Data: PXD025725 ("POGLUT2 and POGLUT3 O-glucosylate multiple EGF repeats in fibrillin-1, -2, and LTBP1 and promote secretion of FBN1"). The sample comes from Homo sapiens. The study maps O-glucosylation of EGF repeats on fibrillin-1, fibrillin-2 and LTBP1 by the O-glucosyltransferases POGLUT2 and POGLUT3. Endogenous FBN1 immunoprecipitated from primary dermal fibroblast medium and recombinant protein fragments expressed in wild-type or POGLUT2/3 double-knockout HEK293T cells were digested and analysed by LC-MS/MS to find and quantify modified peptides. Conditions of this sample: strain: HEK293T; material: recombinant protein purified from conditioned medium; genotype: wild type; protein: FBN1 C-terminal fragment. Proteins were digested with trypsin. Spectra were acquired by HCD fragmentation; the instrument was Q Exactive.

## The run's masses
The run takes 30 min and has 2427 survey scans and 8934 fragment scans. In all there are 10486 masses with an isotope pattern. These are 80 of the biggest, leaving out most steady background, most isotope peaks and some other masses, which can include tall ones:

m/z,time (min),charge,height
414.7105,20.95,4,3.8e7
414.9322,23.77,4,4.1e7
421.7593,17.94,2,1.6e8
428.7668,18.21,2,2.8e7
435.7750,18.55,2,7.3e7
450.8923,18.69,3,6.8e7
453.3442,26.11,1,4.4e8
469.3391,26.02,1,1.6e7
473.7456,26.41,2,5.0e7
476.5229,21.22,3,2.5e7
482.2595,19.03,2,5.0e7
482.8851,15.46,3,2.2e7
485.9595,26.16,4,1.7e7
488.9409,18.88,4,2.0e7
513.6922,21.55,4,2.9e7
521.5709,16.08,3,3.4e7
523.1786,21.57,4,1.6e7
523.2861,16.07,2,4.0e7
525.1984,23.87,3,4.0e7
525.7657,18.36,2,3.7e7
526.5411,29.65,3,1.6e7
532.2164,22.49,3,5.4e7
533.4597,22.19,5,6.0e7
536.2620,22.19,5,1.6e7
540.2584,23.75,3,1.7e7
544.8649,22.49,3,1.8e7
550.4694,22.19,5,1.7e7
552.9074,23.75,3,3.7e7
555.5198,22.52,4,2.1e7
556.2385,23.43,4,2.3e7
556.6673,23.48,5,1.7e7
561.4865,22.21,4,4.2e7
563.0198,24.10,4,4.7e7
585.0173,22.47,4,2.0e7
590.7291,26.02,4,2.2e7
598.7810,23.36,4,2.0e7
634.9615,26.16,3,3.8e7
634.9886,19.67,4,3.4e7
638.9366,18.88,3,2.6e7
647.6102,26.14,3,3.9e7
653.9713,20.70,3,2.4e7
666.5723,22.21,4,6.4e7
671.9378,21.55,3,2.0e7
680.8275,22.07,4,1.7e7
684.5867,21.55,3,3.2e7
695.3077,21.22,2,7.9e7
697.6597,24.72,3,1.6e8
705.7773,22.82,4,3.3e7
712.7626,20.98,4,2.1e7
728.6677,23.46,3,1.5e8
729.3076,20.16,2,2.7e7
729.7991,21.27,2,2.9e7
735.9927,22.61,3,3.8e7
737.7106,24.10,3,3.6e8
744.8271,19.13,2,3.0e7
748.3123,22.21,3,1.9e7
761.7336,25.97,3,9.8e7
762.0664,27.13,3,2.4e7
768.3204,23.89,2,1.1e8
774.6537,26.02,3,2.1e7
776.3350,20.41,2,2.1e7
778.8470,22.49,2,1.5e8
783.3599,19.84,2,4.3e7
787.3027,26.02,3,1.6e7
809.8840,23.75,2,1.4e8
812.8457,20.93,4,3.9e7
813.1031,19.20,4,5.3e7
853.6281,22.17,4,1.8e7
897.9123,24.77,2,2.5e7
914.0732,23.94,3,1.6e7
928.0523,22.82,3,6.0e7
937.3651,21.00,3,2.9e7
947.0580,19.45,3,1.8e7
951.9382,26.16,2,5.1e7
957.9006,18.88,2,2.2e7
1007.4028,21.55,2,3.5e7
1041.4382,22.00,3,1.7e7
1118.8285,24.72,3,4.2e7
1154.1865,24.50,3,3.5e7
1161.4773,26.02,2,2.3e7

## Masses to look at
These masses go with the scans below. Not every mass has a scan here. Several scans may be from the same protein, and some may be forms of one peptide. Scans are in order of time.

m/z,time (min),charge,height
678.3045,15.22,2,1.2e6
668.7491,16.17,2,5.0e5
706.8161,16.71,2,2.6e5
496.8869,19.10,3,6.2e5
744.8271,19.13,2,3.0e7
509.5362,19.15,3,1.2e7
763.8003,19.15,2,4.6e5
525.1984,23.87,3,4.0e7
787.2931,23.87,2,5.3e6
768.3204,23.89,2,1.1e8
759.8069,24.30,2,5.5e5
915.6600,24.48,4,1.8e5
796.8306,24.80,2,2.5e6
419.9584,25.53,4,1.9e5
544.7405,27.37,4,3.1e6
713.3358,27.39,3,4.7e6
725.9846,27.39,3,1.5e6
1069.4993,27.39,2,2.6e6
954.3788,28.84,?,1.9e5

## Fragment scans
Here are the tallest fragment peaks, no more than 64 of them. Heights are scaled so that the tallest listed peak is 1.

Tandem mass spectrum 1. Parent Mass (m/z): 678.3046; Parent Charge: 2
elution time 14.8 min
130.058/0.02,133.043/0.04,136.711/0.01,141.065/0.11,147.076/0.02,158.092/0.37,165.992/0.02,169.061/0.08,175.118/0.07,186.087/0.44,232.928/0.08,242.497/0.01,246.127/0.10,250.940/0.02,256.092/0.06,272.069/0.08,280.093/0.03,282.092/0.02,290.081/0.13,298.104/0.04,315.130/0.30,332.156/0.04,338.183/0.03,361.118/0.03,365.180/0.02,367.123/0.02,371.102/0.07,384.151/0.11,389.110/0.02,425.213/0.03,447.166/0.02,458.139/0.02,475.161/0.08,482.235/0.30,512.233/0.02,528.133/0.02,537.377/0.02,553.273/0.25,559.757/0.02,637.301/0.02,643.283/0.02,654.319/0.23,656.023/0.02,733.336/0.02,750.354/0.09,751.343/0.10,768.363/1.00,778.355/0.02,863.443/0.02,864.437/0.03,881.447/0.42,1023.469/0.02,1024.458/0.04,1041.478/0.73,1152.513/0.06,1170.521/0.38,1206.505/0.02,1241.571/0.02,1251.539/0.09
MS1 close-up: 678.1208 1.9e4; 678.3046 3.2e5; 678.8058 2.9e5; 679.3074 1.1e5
Identified fragments:
175.118: y1
338.183: y2
425.213: y3
482.235: y4
553.273: y5
654.319: y6
768.363: y7
881.447: y8
1041.478: y9
1170.521: y10
186.087: b2
315.130: b3
475.161: b4
750.354: y7-H2O
751.343: y7-NH3
863.443: y8-H2O
1023.469: y9-H2O
1024.458: y9-NH3
512.233: y9-H2O++
1152.513: y10-H2O
169.061: b2-NH3
298.104: b3-NH3
458.139: b4-NH3
158.092: a2
447.166: a4
272.069: int EC(+57.02)-H2O
290.081: int EC(+57.02)
361.118: int AEC(+57.02)
133.043: C(cam) immonium
Peptide call: NAEC(+57.02)INTAGSYR (0.99)

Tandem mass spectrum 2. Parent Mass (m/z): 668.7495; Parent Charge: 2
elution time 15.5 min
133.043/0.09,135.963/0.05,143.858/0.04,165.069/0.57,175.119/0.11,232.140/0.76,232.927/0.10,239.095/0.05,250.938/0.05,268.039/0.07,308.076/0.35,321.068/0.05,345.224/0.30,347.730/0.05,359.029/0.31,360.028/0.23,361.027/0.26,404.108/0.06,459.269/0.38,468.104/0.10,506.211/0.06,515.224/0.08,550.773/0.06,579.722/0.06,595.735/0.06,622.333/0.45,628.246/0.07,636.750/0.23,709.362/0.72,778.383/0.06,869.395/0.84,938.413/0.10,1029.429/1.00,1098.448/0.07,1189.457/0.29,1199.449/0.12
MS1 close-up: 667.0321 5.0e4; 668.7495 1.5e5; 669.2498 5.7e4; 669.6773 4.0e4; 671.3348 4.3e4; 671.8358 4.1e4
Identified fragments:
175.119: y1
232.140: y2
345.224: y3
459.269: y4
622.333: y5
709.362: y6
869.395: y7
1029.429: y8
515.224: y8++
1189.457: y9
308.076: b2
468.104: b3
506.211: y8-H2O++
404.108: b3-CH4SO
636.750: parent-CH4SO++
321.068: int C(+57.02)C(+57.02)
133.043: C(cam) immonium
Peptide call: M(+15.99)C(+57.02)C(+57.02)C(+57.02)SYNIGR (0.99)

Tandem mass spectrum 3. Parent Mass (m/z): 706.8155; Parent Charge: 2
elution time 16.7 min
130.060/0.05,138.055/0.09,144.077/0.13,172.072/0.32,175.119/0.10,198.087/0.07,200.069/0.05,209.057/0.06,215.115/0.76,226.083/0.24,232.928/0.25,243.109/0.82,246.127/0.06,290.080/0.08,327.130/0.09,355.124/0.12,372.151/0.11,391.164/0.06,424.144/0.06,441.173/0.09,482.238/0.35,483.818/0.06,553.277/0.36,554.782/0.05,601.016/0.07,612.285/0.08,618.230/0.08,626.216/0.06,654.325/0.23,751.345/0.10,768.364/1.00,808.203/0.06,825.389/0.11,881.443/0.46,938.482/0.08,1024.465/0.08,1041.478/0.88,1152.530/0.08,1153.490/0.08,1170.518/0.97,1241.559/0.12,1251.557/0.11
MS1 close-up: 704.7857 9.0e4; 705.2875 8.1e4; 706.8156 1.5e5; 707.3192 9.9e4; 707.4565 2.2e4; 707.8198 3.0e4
Relative to scan 1, the neutral mass is about 57.02 Da heavier. Recurring here: that scan's y1, y4, y5, y6, y7, y8, y9 and y10. Moved by the same mass: scan 1's b2 to 243.109, b3 to 372.151.
Identified fragments:
175.119: y1
482.238: y4
553.277: y5
654.325: y6
768.364: y7
881.443: y8
1041.478: y9
1170.518: y10
1241.559: y11
172.072: b1
243.109: b2
372.151: b3
1153.490: y10-NH3
226.083: b2-NH3
355.124: b3-NH3
144.077: a1
215.115: a2
290.080: int EC(+57.02)
Peptide call: (+57.02)-NAEC(+57.02)INTAGSYR (0.80); else something unlisted (0.20)

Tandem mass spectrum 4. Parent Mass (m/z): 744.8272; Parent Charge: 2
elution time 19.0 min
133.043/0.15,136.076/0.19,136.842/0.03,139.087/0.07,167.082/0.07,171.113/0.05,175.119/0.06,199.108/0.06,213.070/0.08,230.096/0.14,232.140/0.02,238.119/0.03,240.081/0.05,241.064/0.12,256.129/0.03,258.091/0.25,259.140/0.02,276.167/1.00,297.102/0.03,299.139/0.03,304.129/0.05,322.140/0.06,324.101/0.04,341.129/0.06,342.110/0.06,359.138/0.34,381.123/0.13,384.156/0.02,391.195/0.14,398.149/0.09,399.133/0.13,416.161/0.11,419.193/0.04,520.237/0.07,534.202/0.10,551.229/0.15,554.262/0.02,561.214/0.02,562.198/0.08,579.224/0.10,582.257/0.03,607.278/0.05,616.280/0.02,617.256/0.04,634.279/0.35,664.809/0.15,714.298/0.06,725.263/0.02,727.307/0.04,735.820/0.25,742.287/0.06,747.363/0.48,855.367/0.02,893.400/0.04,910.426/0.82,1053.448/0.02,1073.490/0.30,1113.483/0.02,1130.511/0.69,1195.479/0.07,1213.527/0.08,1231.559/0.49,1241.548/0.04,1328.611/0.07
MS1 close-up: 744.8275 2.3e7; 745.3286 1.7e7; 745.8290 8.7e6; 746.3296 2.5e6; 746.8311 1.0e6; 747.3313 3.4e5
Identified fragments:
175.119: y1
276.167: y2
391.195: y3
520.237: y4
634.279: y5
747.363: y6
910.426: y7
1073.490: y8
1130.511: y9
1231.559: y10
616.280: y10++
1328.611: y11
664.809: y11++
258.091: b2
359.138: b3
416.161: b4
579.224: b5
742.287: b6
855.367: b7
259.140: y2-NH3
617.256: y5-NH3
893.400: y7-NH3
1113.483: y9-NH3
607.278: y10-H2O++
240.081: b2-H2O
341.129: b3-H2O
398.149: b4-H2O
561.214: b5-H2O
1195.479: b10-H2O
133.043: a1
230.096: a2
551.229: a5
735.820: parent-H2O++
171.113: int PT-CO
199.108: int PT
238.119: int PTG-H2O
256.129: int PTG
304.129: int TGY-H2O
322.140: int TGY
384.156: int GYY
419.193: int PTGY
554.262: int YYLN
582.257: int PTGYY
136.076: Y immonium
Peptide call: C(+57.02)PTGYYLNEDTR (0.99)

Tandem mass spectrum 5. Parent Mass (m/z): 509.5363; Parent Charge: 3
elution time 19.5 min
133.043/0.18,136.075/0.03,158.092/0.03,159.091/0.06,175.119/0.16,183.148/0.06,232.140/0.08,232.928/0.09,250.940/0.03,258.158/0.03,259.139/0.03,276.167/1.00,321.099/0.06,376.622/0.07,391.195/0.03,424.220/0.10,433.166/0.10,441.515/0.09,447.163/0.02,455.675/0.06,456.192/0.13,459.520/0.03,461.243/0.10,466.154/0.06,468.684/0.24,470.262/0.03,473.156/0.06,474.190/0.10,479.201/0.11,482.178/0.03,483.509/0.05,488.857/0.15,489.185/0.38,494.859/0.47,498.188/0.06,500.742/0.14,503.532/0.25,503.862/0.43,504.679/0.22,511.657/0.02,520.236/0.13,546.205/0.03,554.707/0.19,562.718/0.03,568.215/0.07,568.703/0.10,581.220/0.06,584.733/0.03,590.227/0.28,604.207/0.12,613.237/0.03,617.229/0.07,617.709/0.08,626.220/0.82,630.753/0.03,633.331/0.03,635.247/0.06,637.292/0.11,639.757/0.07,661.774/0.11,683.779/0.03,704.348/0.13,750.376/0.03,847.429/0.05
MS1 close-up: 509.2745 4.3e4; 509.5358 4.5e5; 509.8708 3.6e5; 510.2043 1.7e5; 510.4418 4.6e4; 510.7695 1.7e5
Relative to scan 4, the neutral mass is about 37.95 Da heavier. The peaks in common include that scan's y1, y2 and y3. Moved by the same mass, divided by the ion's charge: that scan's y11++ to 683.779.
Identified fragments:
175.119: y1
276.167: y2
391.195: y3
584.733: y9++
683.779: y11++
456.192: y11+++
158.092: y1-NH3
258.158: y2-H2O
259.139: y2-NH3
133.043: a1
503.532: parent-H2O+++
503.862: parent-NH3+++
136.075: Y immonium
Peptide call: C(+57.02)PTGYYLNEDTR, carrying a calcium ion in place of two protons (+37.947 Da) at an undetermined site (0.90)

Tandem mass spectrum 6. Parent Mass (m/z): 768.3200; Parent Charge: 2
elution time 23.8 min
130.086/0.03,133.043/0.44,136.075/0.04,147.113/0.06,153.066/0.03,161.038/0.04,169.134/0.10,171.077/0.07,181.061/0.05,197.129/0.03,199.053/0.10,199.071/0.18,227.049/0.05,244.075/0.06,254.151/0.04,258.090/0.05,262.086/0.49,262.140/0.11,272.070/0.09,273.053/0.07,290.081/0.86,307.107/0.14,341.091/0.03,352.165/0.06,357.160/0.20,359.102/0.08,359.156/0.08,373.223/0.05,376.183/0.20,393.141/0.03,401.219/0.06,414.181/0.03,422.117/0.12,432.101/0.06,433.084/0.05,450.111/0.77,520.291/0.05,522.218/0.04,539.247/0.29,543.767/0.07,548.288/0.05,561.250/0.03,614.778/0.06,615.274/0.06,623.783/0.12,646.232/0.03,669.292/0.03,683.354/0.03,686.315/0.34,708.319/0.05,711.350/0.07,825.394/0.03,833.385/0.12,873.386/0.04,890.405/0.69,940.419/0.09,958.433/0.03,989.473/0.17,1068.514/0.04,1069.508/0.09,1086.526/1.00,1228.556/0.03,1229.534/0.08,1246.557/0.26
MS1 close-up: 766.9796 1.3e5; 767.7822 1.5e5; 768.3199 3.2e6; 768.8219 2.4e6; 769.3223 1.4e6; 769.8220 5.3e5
Identified fragments:
147.113: y1
262.140: y2
376.183: y3
539.247: y4
686.315: y5
833.385: y6
890.405: y7
989.473: y8
1086.526: y9
543.767: y9++
1246.557: y10
623.783: y10++
290.081: b2
450.111: b3
646.232: b5
130.086: y1-NH3
359.156: y3-NH3
522.218: y4-NH3
669.292: y5-NH3
873.386: y7-NH3
1068.514: y9-H2O
1069.508: y9-NH3
1228.556: y10-H2O
1229.534: y10-NH3
614.778: y10-H2O++
615.274: y10-NH3++
272.070: b2-H2O
432.101: b3-H2O
133.043: a1
262.086: a2
422.117: a3
169.134: int PV-CO
197.129: int PV
254.151: int PVG
258.090: int C(+57.02)P
352.165: int GFF
357.160: int C(+57.02)PV
393.141: int YND
401.219: int PVGF
414.181: int C(+57.02)PVG
548.288: int PVGFF
711.350: int PVGFFY
136.075: Y immonium
Peptide call: C(+57.02)EC(+57.02)PVGFFYNDK (0.99)

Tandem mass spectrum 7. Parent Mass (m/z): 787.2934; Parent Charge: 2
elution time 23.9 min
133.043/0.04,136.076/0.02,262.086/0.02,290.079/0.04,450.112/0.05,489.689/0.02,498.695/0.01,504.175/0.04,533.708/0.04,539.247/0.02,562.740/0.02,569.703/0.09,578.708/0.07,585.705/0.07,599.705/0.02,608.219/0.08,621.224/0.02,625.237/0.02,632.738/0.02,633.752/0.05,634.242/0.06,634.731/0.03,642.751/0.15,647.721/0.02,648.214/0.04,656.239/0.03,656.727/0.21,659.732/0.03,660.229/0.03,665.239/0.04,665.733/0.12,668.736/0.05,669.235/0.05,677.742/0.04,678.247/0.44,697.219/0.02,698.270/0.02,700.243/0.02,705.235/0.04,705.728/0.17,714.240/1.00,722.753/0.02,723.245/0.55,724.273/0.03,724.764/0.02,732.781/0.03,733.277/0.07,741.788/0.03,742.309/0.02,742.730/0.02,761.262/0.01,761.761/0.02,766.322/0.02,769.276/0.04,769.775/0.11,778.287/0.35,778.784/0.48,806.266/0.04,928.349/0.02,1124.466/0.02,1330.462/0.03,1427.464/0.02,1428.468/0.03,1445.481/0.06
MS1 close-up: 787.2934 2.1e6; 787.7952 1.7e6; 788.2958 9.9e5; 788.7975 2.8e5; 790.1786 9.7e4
Identified fragments: -
Peptide call: unidentified

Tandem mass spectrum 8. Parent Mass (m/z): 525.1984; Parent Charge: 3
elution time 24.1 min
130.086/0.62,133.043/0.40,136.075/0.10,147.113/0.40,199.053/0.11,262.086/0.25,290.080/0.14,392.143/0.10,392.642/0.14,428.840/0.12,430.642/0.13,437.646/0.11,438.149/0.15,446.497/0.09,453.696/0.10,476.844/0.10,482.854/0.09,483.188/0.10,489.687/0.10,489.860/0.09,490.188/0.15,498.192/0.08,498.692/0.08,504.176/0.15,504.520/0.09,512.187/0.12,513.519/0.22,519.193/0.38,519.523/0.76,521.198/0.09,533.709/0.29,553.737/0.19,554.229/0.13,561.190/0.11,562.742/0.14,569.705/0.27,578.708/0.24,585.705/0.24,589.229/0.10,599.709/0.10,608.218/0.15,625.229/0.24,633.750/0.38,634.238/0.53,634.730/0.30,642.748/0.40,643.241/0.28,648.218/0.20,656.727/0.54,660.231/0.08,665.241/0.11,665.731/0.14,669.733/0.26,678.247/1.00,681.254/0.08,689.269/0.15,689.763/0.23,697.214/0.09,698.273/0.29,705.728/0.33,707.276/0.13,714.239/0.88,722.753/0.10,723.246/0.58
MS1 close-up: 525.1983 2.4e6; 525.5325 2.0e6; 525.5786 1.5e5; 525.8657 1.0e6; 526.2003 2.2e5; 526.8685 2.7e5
Identified fragments: -
Peptide call: no reliable match

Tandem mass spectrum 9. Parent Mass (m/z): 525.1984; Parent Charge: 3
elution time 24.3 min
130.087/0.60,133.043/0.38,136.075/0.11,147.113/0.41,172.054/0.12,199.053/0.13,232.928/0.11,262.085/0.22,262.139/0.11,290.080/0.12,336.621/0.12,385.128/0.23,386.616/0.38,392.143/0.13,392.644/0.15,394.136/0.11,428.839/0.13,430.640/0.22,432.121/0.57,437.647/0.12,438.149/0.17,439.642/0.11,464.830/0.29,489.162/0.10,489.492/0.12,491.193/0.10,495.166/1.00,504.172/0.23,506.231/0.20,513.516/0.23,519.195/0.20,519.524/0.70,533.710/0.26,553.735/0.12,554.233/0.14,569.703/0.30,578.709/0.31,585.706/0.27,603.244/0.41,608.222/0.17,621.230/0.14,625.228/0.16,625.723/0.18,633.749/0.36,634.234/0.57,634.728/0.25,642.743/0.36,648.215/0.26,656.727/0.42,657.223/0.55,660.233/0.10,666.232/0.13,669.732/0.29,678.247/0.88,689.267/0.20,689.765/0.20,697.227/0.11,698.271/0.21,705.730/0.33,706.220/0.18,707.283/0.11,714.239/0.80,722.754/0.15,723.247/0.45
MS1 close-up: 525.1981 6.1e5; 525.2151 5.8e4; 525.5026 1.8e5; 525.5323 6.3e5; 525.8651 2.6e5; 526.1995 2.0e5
Identified fragments: -
Peptide call: unidentified

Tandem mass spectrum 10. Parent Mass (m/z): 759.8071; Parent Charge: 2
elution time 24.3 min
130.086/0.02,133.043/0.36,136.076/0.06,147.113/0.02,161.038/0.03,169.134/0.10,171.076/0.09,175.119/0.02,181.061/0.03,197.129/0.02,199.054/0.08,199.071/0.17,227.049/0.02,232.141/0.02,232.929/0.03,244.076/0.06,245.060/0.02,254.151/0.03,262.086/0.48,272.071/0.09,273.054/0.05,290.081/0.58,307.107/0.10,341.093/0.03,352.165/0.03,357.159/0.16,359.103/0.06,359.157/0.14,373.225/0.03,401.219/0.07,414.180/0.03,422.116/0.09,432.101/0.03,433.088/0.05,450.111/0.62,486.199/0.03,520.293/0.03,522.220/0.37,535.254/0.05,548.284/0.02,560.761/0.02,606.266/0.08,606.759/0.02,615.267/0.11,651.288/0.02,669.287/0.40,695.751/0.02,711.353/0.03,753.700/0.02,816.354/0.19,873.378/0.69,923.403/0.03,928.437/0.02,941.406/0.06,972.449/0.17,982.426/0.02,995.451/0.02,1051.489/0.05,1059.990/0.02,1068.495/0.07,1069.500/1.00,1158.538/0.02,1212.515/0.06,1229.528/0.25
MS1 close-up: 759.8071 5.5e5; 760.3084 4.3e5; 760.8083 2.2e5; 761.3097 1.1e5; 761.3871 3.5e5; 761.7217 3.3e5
Relative to scan 6, this peptide measures about 17.03 Da lighter. Recurring here: that scan's b2, b3 and y1. Moved by the same mass: scan 6's y3 to 359.157, y4 to 522.220, y5 to 669.287, y6 to 816.354, y7 to 873.378.
Identified fragments:
147.113: y1
359.157: y3
522.220: y4
669.287: y5
816.354: y6
873.378: y7
972.449: y8
1069.500: y9
535.254: y9++
1229.528: y10
615.267: y10++
290.081: b2
450.111: b3
130.086: y1-NH3
1051.489: y9-H2O
1212.515: y10-NH3
606.266: y10-H2O++
606.759: y10-NH3++
272.071: b2-H2O
432.101: b3-H2O
133.043: a1
262.086: a2
422.116: a3
169.134: int PV-CO
197.129: int PV
254.151: int PVG
352.165: int GFF
357.159: int C(+57.02)PV
401.219: int PVGF
414.180: int C(+57.02)PVG
486.199: int EC(+57.02)PV
548.284: int PVGFF
711.353: int PVGFFY
136.076: Y immonium
Peptide call: C(+57.02)EC(+57.02)PVGFFYN(-17.03)DK (0.75); else something unlisted (0.25)

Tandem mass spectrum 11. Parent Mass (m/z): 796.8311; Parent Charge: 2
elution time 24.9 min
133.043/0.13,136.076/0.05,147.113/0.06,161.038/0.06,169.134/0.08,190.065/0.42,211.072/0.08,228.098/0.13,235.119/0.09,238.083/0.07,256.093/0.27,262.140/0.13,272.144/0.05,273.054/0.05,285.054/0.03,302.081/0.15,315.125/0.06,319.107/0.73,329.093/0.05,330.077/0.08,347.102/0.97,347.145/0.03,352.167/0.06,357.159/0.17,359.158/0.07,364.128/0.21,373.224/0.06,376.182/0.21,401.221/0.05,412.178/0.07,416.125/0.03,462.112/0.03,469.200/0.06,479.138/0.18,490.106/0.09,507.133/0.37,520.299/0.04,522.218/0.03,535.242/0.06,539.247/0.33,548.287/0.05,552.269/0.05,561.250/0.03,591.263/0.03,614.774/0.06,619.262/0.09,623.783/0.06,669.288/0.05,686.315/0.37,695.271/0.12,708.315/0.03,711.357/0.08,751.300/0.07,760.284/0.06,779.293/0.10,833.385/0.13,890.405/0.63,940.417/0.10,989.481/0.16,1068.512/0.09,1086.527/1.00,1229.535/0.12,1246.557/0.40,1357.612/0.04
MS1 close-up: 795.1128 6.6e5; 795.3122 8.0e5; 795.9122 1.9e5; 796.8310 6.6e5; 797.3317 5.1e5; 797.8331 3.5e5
Relative to scan 6, the neutral mass is about 57.02 Da heavier. Shared peaks include scan 6's y4, y5, y6, y7, y8, y9, y10 and y10++. Moved by the same mass: scan 6's b2 to 347.102, b3 to 507.133.
Identified fragments:
147.113: y1
262.140: y2
376.182: y3
539.247: y4
686.315: y5
833.385: y6
890.405: y7
989.481: y8
1086.527: y9
1246.557: y10
623.783: y10++
347.102: b2
507.133: b3
359.158: y3-NH3
522.218: y4-NH3
669.288: y5-NH3
1068.512: y9-H2O
1229.535: y10-NH3
614.774: y10-H2O++
329.093: b2-H2O
190.065: a1
319.107: a2
479.138: a3
352.167: int GFF
357.159: int C(+57.02)PV
401.221: int PVGF
548.287: int PVGFF
133.043: C(cam) immonium
136.076: Y immonium
Peptide call: (+57.02)-C(+57.02)EC(+57.02)PVGFFYNDK (0.65); else C(+57.02)E(+57.02)C(+57.02)PVGFFYNDK (0.25)

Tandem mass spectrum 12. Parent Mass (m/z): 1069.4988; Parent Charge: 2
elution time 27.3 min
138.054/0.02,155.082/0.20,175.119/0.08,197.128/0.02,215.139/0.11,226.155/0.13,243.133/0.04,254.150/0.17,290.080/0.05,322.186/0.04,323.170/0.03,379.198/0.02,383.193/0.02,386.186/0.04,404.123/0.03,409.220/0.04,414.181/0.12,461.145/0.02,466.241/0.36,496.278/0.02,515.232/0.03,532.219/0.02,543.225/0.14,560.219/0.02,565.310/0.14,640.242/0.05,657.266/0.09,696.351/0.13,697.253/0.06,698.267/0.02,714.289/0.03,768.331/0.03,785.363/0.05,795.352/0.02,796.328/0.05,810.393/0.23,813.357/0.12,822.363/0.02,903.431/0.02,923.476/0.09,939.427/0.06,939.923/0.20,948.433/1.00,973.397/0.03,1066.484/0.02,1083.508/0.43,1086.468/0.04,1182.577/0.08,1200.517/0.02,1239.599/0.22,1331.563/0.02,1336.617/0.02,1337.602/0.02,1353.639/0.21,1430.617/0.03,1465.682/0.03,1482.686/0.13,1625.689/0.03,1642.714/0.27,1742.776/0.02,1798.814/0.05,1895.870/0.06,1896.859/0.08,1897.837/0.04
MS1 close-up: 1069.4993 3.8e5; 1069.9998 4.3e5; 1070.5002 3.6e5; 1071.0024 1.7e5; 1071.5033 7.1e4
Identified fragments:
175.119: y1
322.186: y2
409.220: y3
466.241: y4
565.310: y5
696.351: y6
810.393: y7
923.476: y8
1083.508: y9
1182.577: y10
1239.599: y11
1353.639: y12
1482.686: y13
1642.714: y14
1798.814: y16
1895.870: y17
948.433: y17++
243.133: b2
496.278: b5
1066.484: y9-NH3
1336.617: y12-NH3
1625.689: y14-NH3
939.427: y17-H2O++
939.923: y17-NH3++
379.198: b4-H2O
215.139: a2
155.082: int PG
254.150: int PGV
290.080: int C(+57.02)E
404.123: int C(+57.02)EN
414.181: int PGVC(+57.02)
461.145: int C(+57.02)ENG
543.225: int PGVC(+57.02)E
657.266: int PGVC(+57.02)EN
1896.859: y17 M+1
Peptide call: EIPGVC(+57.02)ENGVC(+57.02)INMVGSFR (0.99)

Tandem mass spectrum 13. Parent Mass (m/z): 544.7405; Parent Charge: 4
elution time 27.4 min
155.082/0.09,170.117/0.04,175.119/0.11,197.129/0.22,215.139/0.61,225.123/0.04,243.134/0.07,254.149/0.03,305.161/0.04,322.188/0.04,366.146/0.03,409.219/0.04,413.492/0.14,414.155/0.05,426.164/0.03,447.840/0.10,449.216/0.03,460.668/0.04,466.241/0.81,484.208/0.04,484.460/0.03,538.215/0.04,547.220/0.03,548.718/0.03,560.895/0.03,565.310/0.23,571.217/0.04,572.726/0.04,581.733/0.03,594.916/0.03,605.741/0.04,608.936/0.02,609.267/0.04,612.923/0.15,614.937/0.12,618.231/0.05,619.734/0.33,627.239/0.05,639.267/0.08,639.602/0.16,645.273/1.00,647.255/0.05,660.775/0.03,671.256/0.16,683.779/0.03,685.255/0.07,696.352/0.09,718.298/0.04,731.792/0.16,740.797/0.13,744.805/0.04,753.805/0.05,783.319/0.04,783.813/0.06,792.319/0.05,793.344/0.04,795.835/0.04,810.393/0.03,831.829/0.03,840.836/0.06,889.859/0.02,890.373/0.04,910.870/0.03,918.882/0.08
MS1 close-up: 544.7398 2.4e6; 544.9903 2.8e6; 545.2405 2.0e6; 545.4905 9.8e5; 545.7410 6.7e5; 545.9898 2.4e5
Compared with scan 12, this peptide measures about 37.95 Da heavier. Shared peaks include that scan's b2, y1, y2, y3, y4, y5, y6 and y7.
Identified fragments:
175.119: y1
322.188: y2
409.219: y3
466.241: y4
565.310: y5
696.352: y6
810.393: y7
840.836: y14++
890.373: y15++
918.882: y16++
484.208: y17++++
243.134: b2
305.161: y2-NH3
449.216: y4-NH3
831.829: y14-H2O++
225.123: b2-H2O
215.139: a2
254.149: int PGV
484.460: y17++++ M+1
Peptide call: EIPGVC(+57.02)ENGVC(+57.02)INMVGSFR with a potassium ion in place of a proton (+37.956 Da) (unlocalised) (0.90)

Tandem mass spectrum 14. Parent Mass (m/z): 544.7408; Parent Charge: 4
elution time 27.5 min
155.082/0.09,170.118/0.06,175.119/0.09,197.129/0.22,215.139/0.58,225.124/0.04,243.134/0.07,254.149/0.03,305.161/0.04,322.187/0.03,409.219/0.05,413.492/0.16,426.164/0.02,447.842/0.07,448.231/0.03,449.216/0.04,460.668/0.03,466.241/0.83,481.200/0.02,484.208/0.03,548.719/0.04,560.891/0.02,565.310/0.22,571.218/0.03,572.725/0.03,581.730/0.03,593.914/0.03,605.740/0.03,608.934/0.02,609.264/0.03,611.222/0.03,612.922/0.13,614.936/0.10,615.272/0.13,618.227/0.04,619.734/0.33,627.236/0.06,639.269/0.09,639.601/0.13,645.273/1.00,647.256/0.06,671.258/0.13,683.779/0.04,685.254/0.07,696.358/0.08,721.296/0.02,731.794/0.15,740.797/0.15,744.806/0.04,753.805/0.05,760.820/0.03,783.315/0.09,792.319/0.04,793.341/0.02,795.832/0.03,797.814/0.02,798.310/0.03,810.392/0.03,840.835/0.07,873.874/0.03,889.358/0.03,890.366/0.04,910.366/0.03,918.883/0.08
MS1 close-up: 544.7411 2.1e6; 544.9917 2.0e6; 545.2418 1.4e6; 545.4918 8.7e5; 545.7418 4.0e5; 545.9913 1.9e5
The same precursor as scan 13 and at about the same time. Recurring here: that scan's y4, y5, y6, y7, y14++, y15++, y16++ and y17++++.
Identified fragments:
175.119: y1
322.187: y2
409.219: y3
466.241: y4
565.310: y5
696.358: y6
810.392: y7
760.820: y13++
840.835: y14++
890.366: y15++
918.883: y16++
484.208: y17++++
243.134: b2
305.161: y2-NH3
448.231: y4-H2O
449.216: y4-NH3
910.366: y16-NH3++
225.124: b2-H2O
215.139: a2
254.149: int PGV
Peptide call: EIPGVC(+57.02)ENGVC(+57.02)INMVGSFR and a potassium ion in place of a proton (+37.956 Da), position not fixed by the fragments (0.90)

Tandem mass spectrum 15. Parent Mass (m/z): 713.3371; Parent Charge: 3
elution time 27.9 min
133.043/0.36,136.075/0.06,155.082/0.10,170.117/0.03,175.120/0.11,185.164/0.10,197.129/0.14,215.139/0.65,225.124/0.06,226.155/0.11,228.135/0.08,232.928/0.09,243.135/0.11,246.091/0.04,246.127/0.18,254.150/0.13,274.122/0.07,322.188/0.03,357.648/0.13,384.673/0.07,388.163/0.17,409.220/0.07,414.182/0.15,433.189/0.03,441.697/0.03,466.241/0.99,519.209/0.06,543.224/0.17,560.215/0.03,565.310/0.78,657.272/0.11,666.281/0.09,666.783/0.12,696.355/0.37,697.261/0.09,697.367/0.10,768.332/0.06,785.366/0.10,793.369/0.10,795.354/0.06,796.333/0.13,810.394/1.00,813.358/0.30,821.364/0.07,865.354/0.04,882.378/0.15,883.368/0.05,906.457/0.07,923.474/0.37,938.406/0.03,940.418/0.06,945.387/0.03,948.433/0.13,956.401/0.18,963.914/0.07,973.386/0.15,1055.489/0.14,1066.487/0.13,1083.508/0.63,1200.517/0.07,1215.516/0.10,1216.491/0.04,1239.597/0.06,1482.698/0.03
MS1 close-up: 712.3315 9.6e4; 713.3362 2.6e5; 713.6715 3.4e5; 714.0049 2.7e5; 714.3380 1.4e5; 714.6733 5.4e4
The same neutral mass as scan 12, at another charge. Recurring here: scan 12's y5, y6, y7, y8, y9, y11, y13 and y17++.
Identified fragments:
175.120: y1
322.188: y2
409.220: y3
466.241: y4
565.310: y5
696.355: y6
810.394: y7
923.474: y8
1083.508: y9
1239.597: y11
1482.698: y13
948.433: y17++
243.135: b2
1055.489: b10
1215.516: b11
793.369: y7-NH3
906.457: y8-NH3
1066.487: y9-NH3
225.124: b2-H2O
938.406: b9-H2O
215.139: a2
155.082: int PG
228.135: int IN
246.091: int NM
246.127: int C(+57.02)I-CO
254.150: int PGV
274.122: int C(+57.02)I
388.163: int C(+57.02)IN
414.182: int PGVC(+57.02)
519.209: int C(+57.02)INM
543.224: int PGVC(+57.02)E
657.272: int PGVC(+57.02)EN
133.043: C(cam) immonium
Peptide call: EIPGVC(+57.02)ENGVC(+57.02)INMVGSFR (0.99)

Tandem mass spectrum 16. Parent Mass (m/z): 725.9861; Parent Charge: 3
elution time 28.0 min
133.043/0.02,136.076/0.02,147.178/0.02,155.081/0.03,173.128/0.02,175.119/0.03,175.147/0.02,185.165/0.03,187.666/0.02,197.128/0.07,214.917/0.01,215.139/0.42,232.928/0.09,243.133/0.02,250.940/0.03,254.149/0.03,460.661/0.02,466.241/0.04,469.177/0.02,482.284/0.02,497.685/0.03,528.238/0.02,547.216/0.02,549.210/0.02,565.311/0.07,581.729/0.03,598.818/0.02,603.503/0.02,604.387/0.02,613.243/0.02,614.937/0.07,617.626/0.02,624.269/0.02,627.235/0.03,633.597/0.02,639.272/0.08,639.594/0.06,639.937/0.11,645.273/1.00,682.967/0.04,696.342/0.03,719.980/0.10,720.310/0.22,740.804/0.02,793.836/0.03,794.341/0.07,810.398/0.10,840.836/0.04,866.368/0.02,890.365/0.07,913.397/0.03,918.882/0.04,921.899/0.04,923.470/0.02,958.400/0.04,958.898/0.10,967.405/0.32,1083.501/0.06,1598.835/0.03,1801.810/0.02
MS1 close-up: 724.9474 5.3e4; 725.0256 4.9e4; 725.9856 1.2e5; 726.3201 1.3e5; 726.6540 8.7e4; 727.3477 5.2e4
Same neutral mass as scan 14, at another charge and at about the same time. Shared peaks include scan 14's y1, y4, y5, y6, y7, y14++, y15++ and y16++.
Identified fragments:
175.119: y1
466.241: y4
565.311: y5
696.342: y6
810.398: y7
923.470: y8
1083.501: y9
840.836: y14++
890.365: y15++
918.882: y16++
967.405: y17++
645.273: y17+++
682.967: y18+++
243.133: b2
958.400: y17-H2O++
958.898: y17-NH3++
215.139: a2
719.980: parent-H2O+++
720.310: parent-NH3+++
155.081: int PG
254.149: int PGV
133.043: C(cam) immonium
Peptide call: EIPGVC(+57.02)ENGVC(+57.02)INMVGSFR with a potassium ion in place of a proton (+37.956 Da); the site is not settled (0.90)

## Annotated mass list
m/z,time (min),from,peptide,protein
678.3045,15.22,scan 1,NAEC(+57.02)INTAGSYR,FBN1
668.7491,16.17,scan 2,M(+15.99)C(+57.02)C(+57.02)C(+57.02)SYNIGR,FBN1
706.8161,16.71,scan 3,(+57.02)-NAEC(+57.02)INTAGSYR (uncertain),"FBN1, if the peptide is right"
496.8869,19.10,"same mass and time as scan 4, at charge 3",C(+57.02)PTGYYLNEDTR,FBN1
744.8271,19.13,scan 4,C(+57.02)PTGYYLNEDTR,FBN1
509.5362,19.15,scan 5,C(+57.02)PTGYYLNEDTR with a calcium ion in place of two protons (+37.947 Da) (unlocalised),FBN1
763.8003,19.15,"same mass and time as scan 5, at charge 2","C(+57.02)PTGYYLNEDTR, carrying a calcium ion in place of two protons (+37.947 Da) at an undetermined site",FBN1
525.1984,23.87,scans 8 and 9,unknown,-
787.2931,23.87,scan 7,unknown,-
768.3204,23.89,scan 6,C(+57.02)EC(+57.02)PVGFFYNDK,FBN1
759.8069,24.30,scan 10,C(+57.02)EC(+57.02)PVGFFYN(-17.03)DK (uncertain),"FBN1, if the peptide is right"
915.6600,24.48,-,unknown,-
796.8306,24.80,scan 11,(+57.02)-C(+57.02)EC(+57.02)PVGFFYNDK (site uncertain),FBN1
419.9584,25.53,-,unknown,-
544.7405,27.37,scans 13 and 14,"EIPGVC(+57.02)ENGVC(+57.02)INMVGSFR, carrying a potassium ion in place of a proton (+37.956 Da) at an undetermined site",FBN1
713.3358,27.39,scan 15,EIPGVC(+57.02)ENGVC(+57.02)INMVGSFR,FBN1
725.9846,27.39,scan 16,"EIPGVC(+57.02)ENGVC(+57.02)INMVGSFR plus a potassium ion in place of a proton (+37.956 Da), site not determined",FBN1
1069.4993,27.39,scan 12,EIPGVC(+57.02)ENGVC(+57.02)INMVGSFR,FBN1
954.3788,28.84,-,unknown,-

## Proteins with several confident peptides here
- Scans 1, 2, 4, 5, 6, 11, 12, 13, 14, 15 and 16: 5 peptides of Fibrillin-1 (FBN1, P35555). These scans cover residues 1633-1644, 1718-1727, 1772-1802 and 1821-1832 of its 2871 residues. Scans 3 and 10 may belong here too.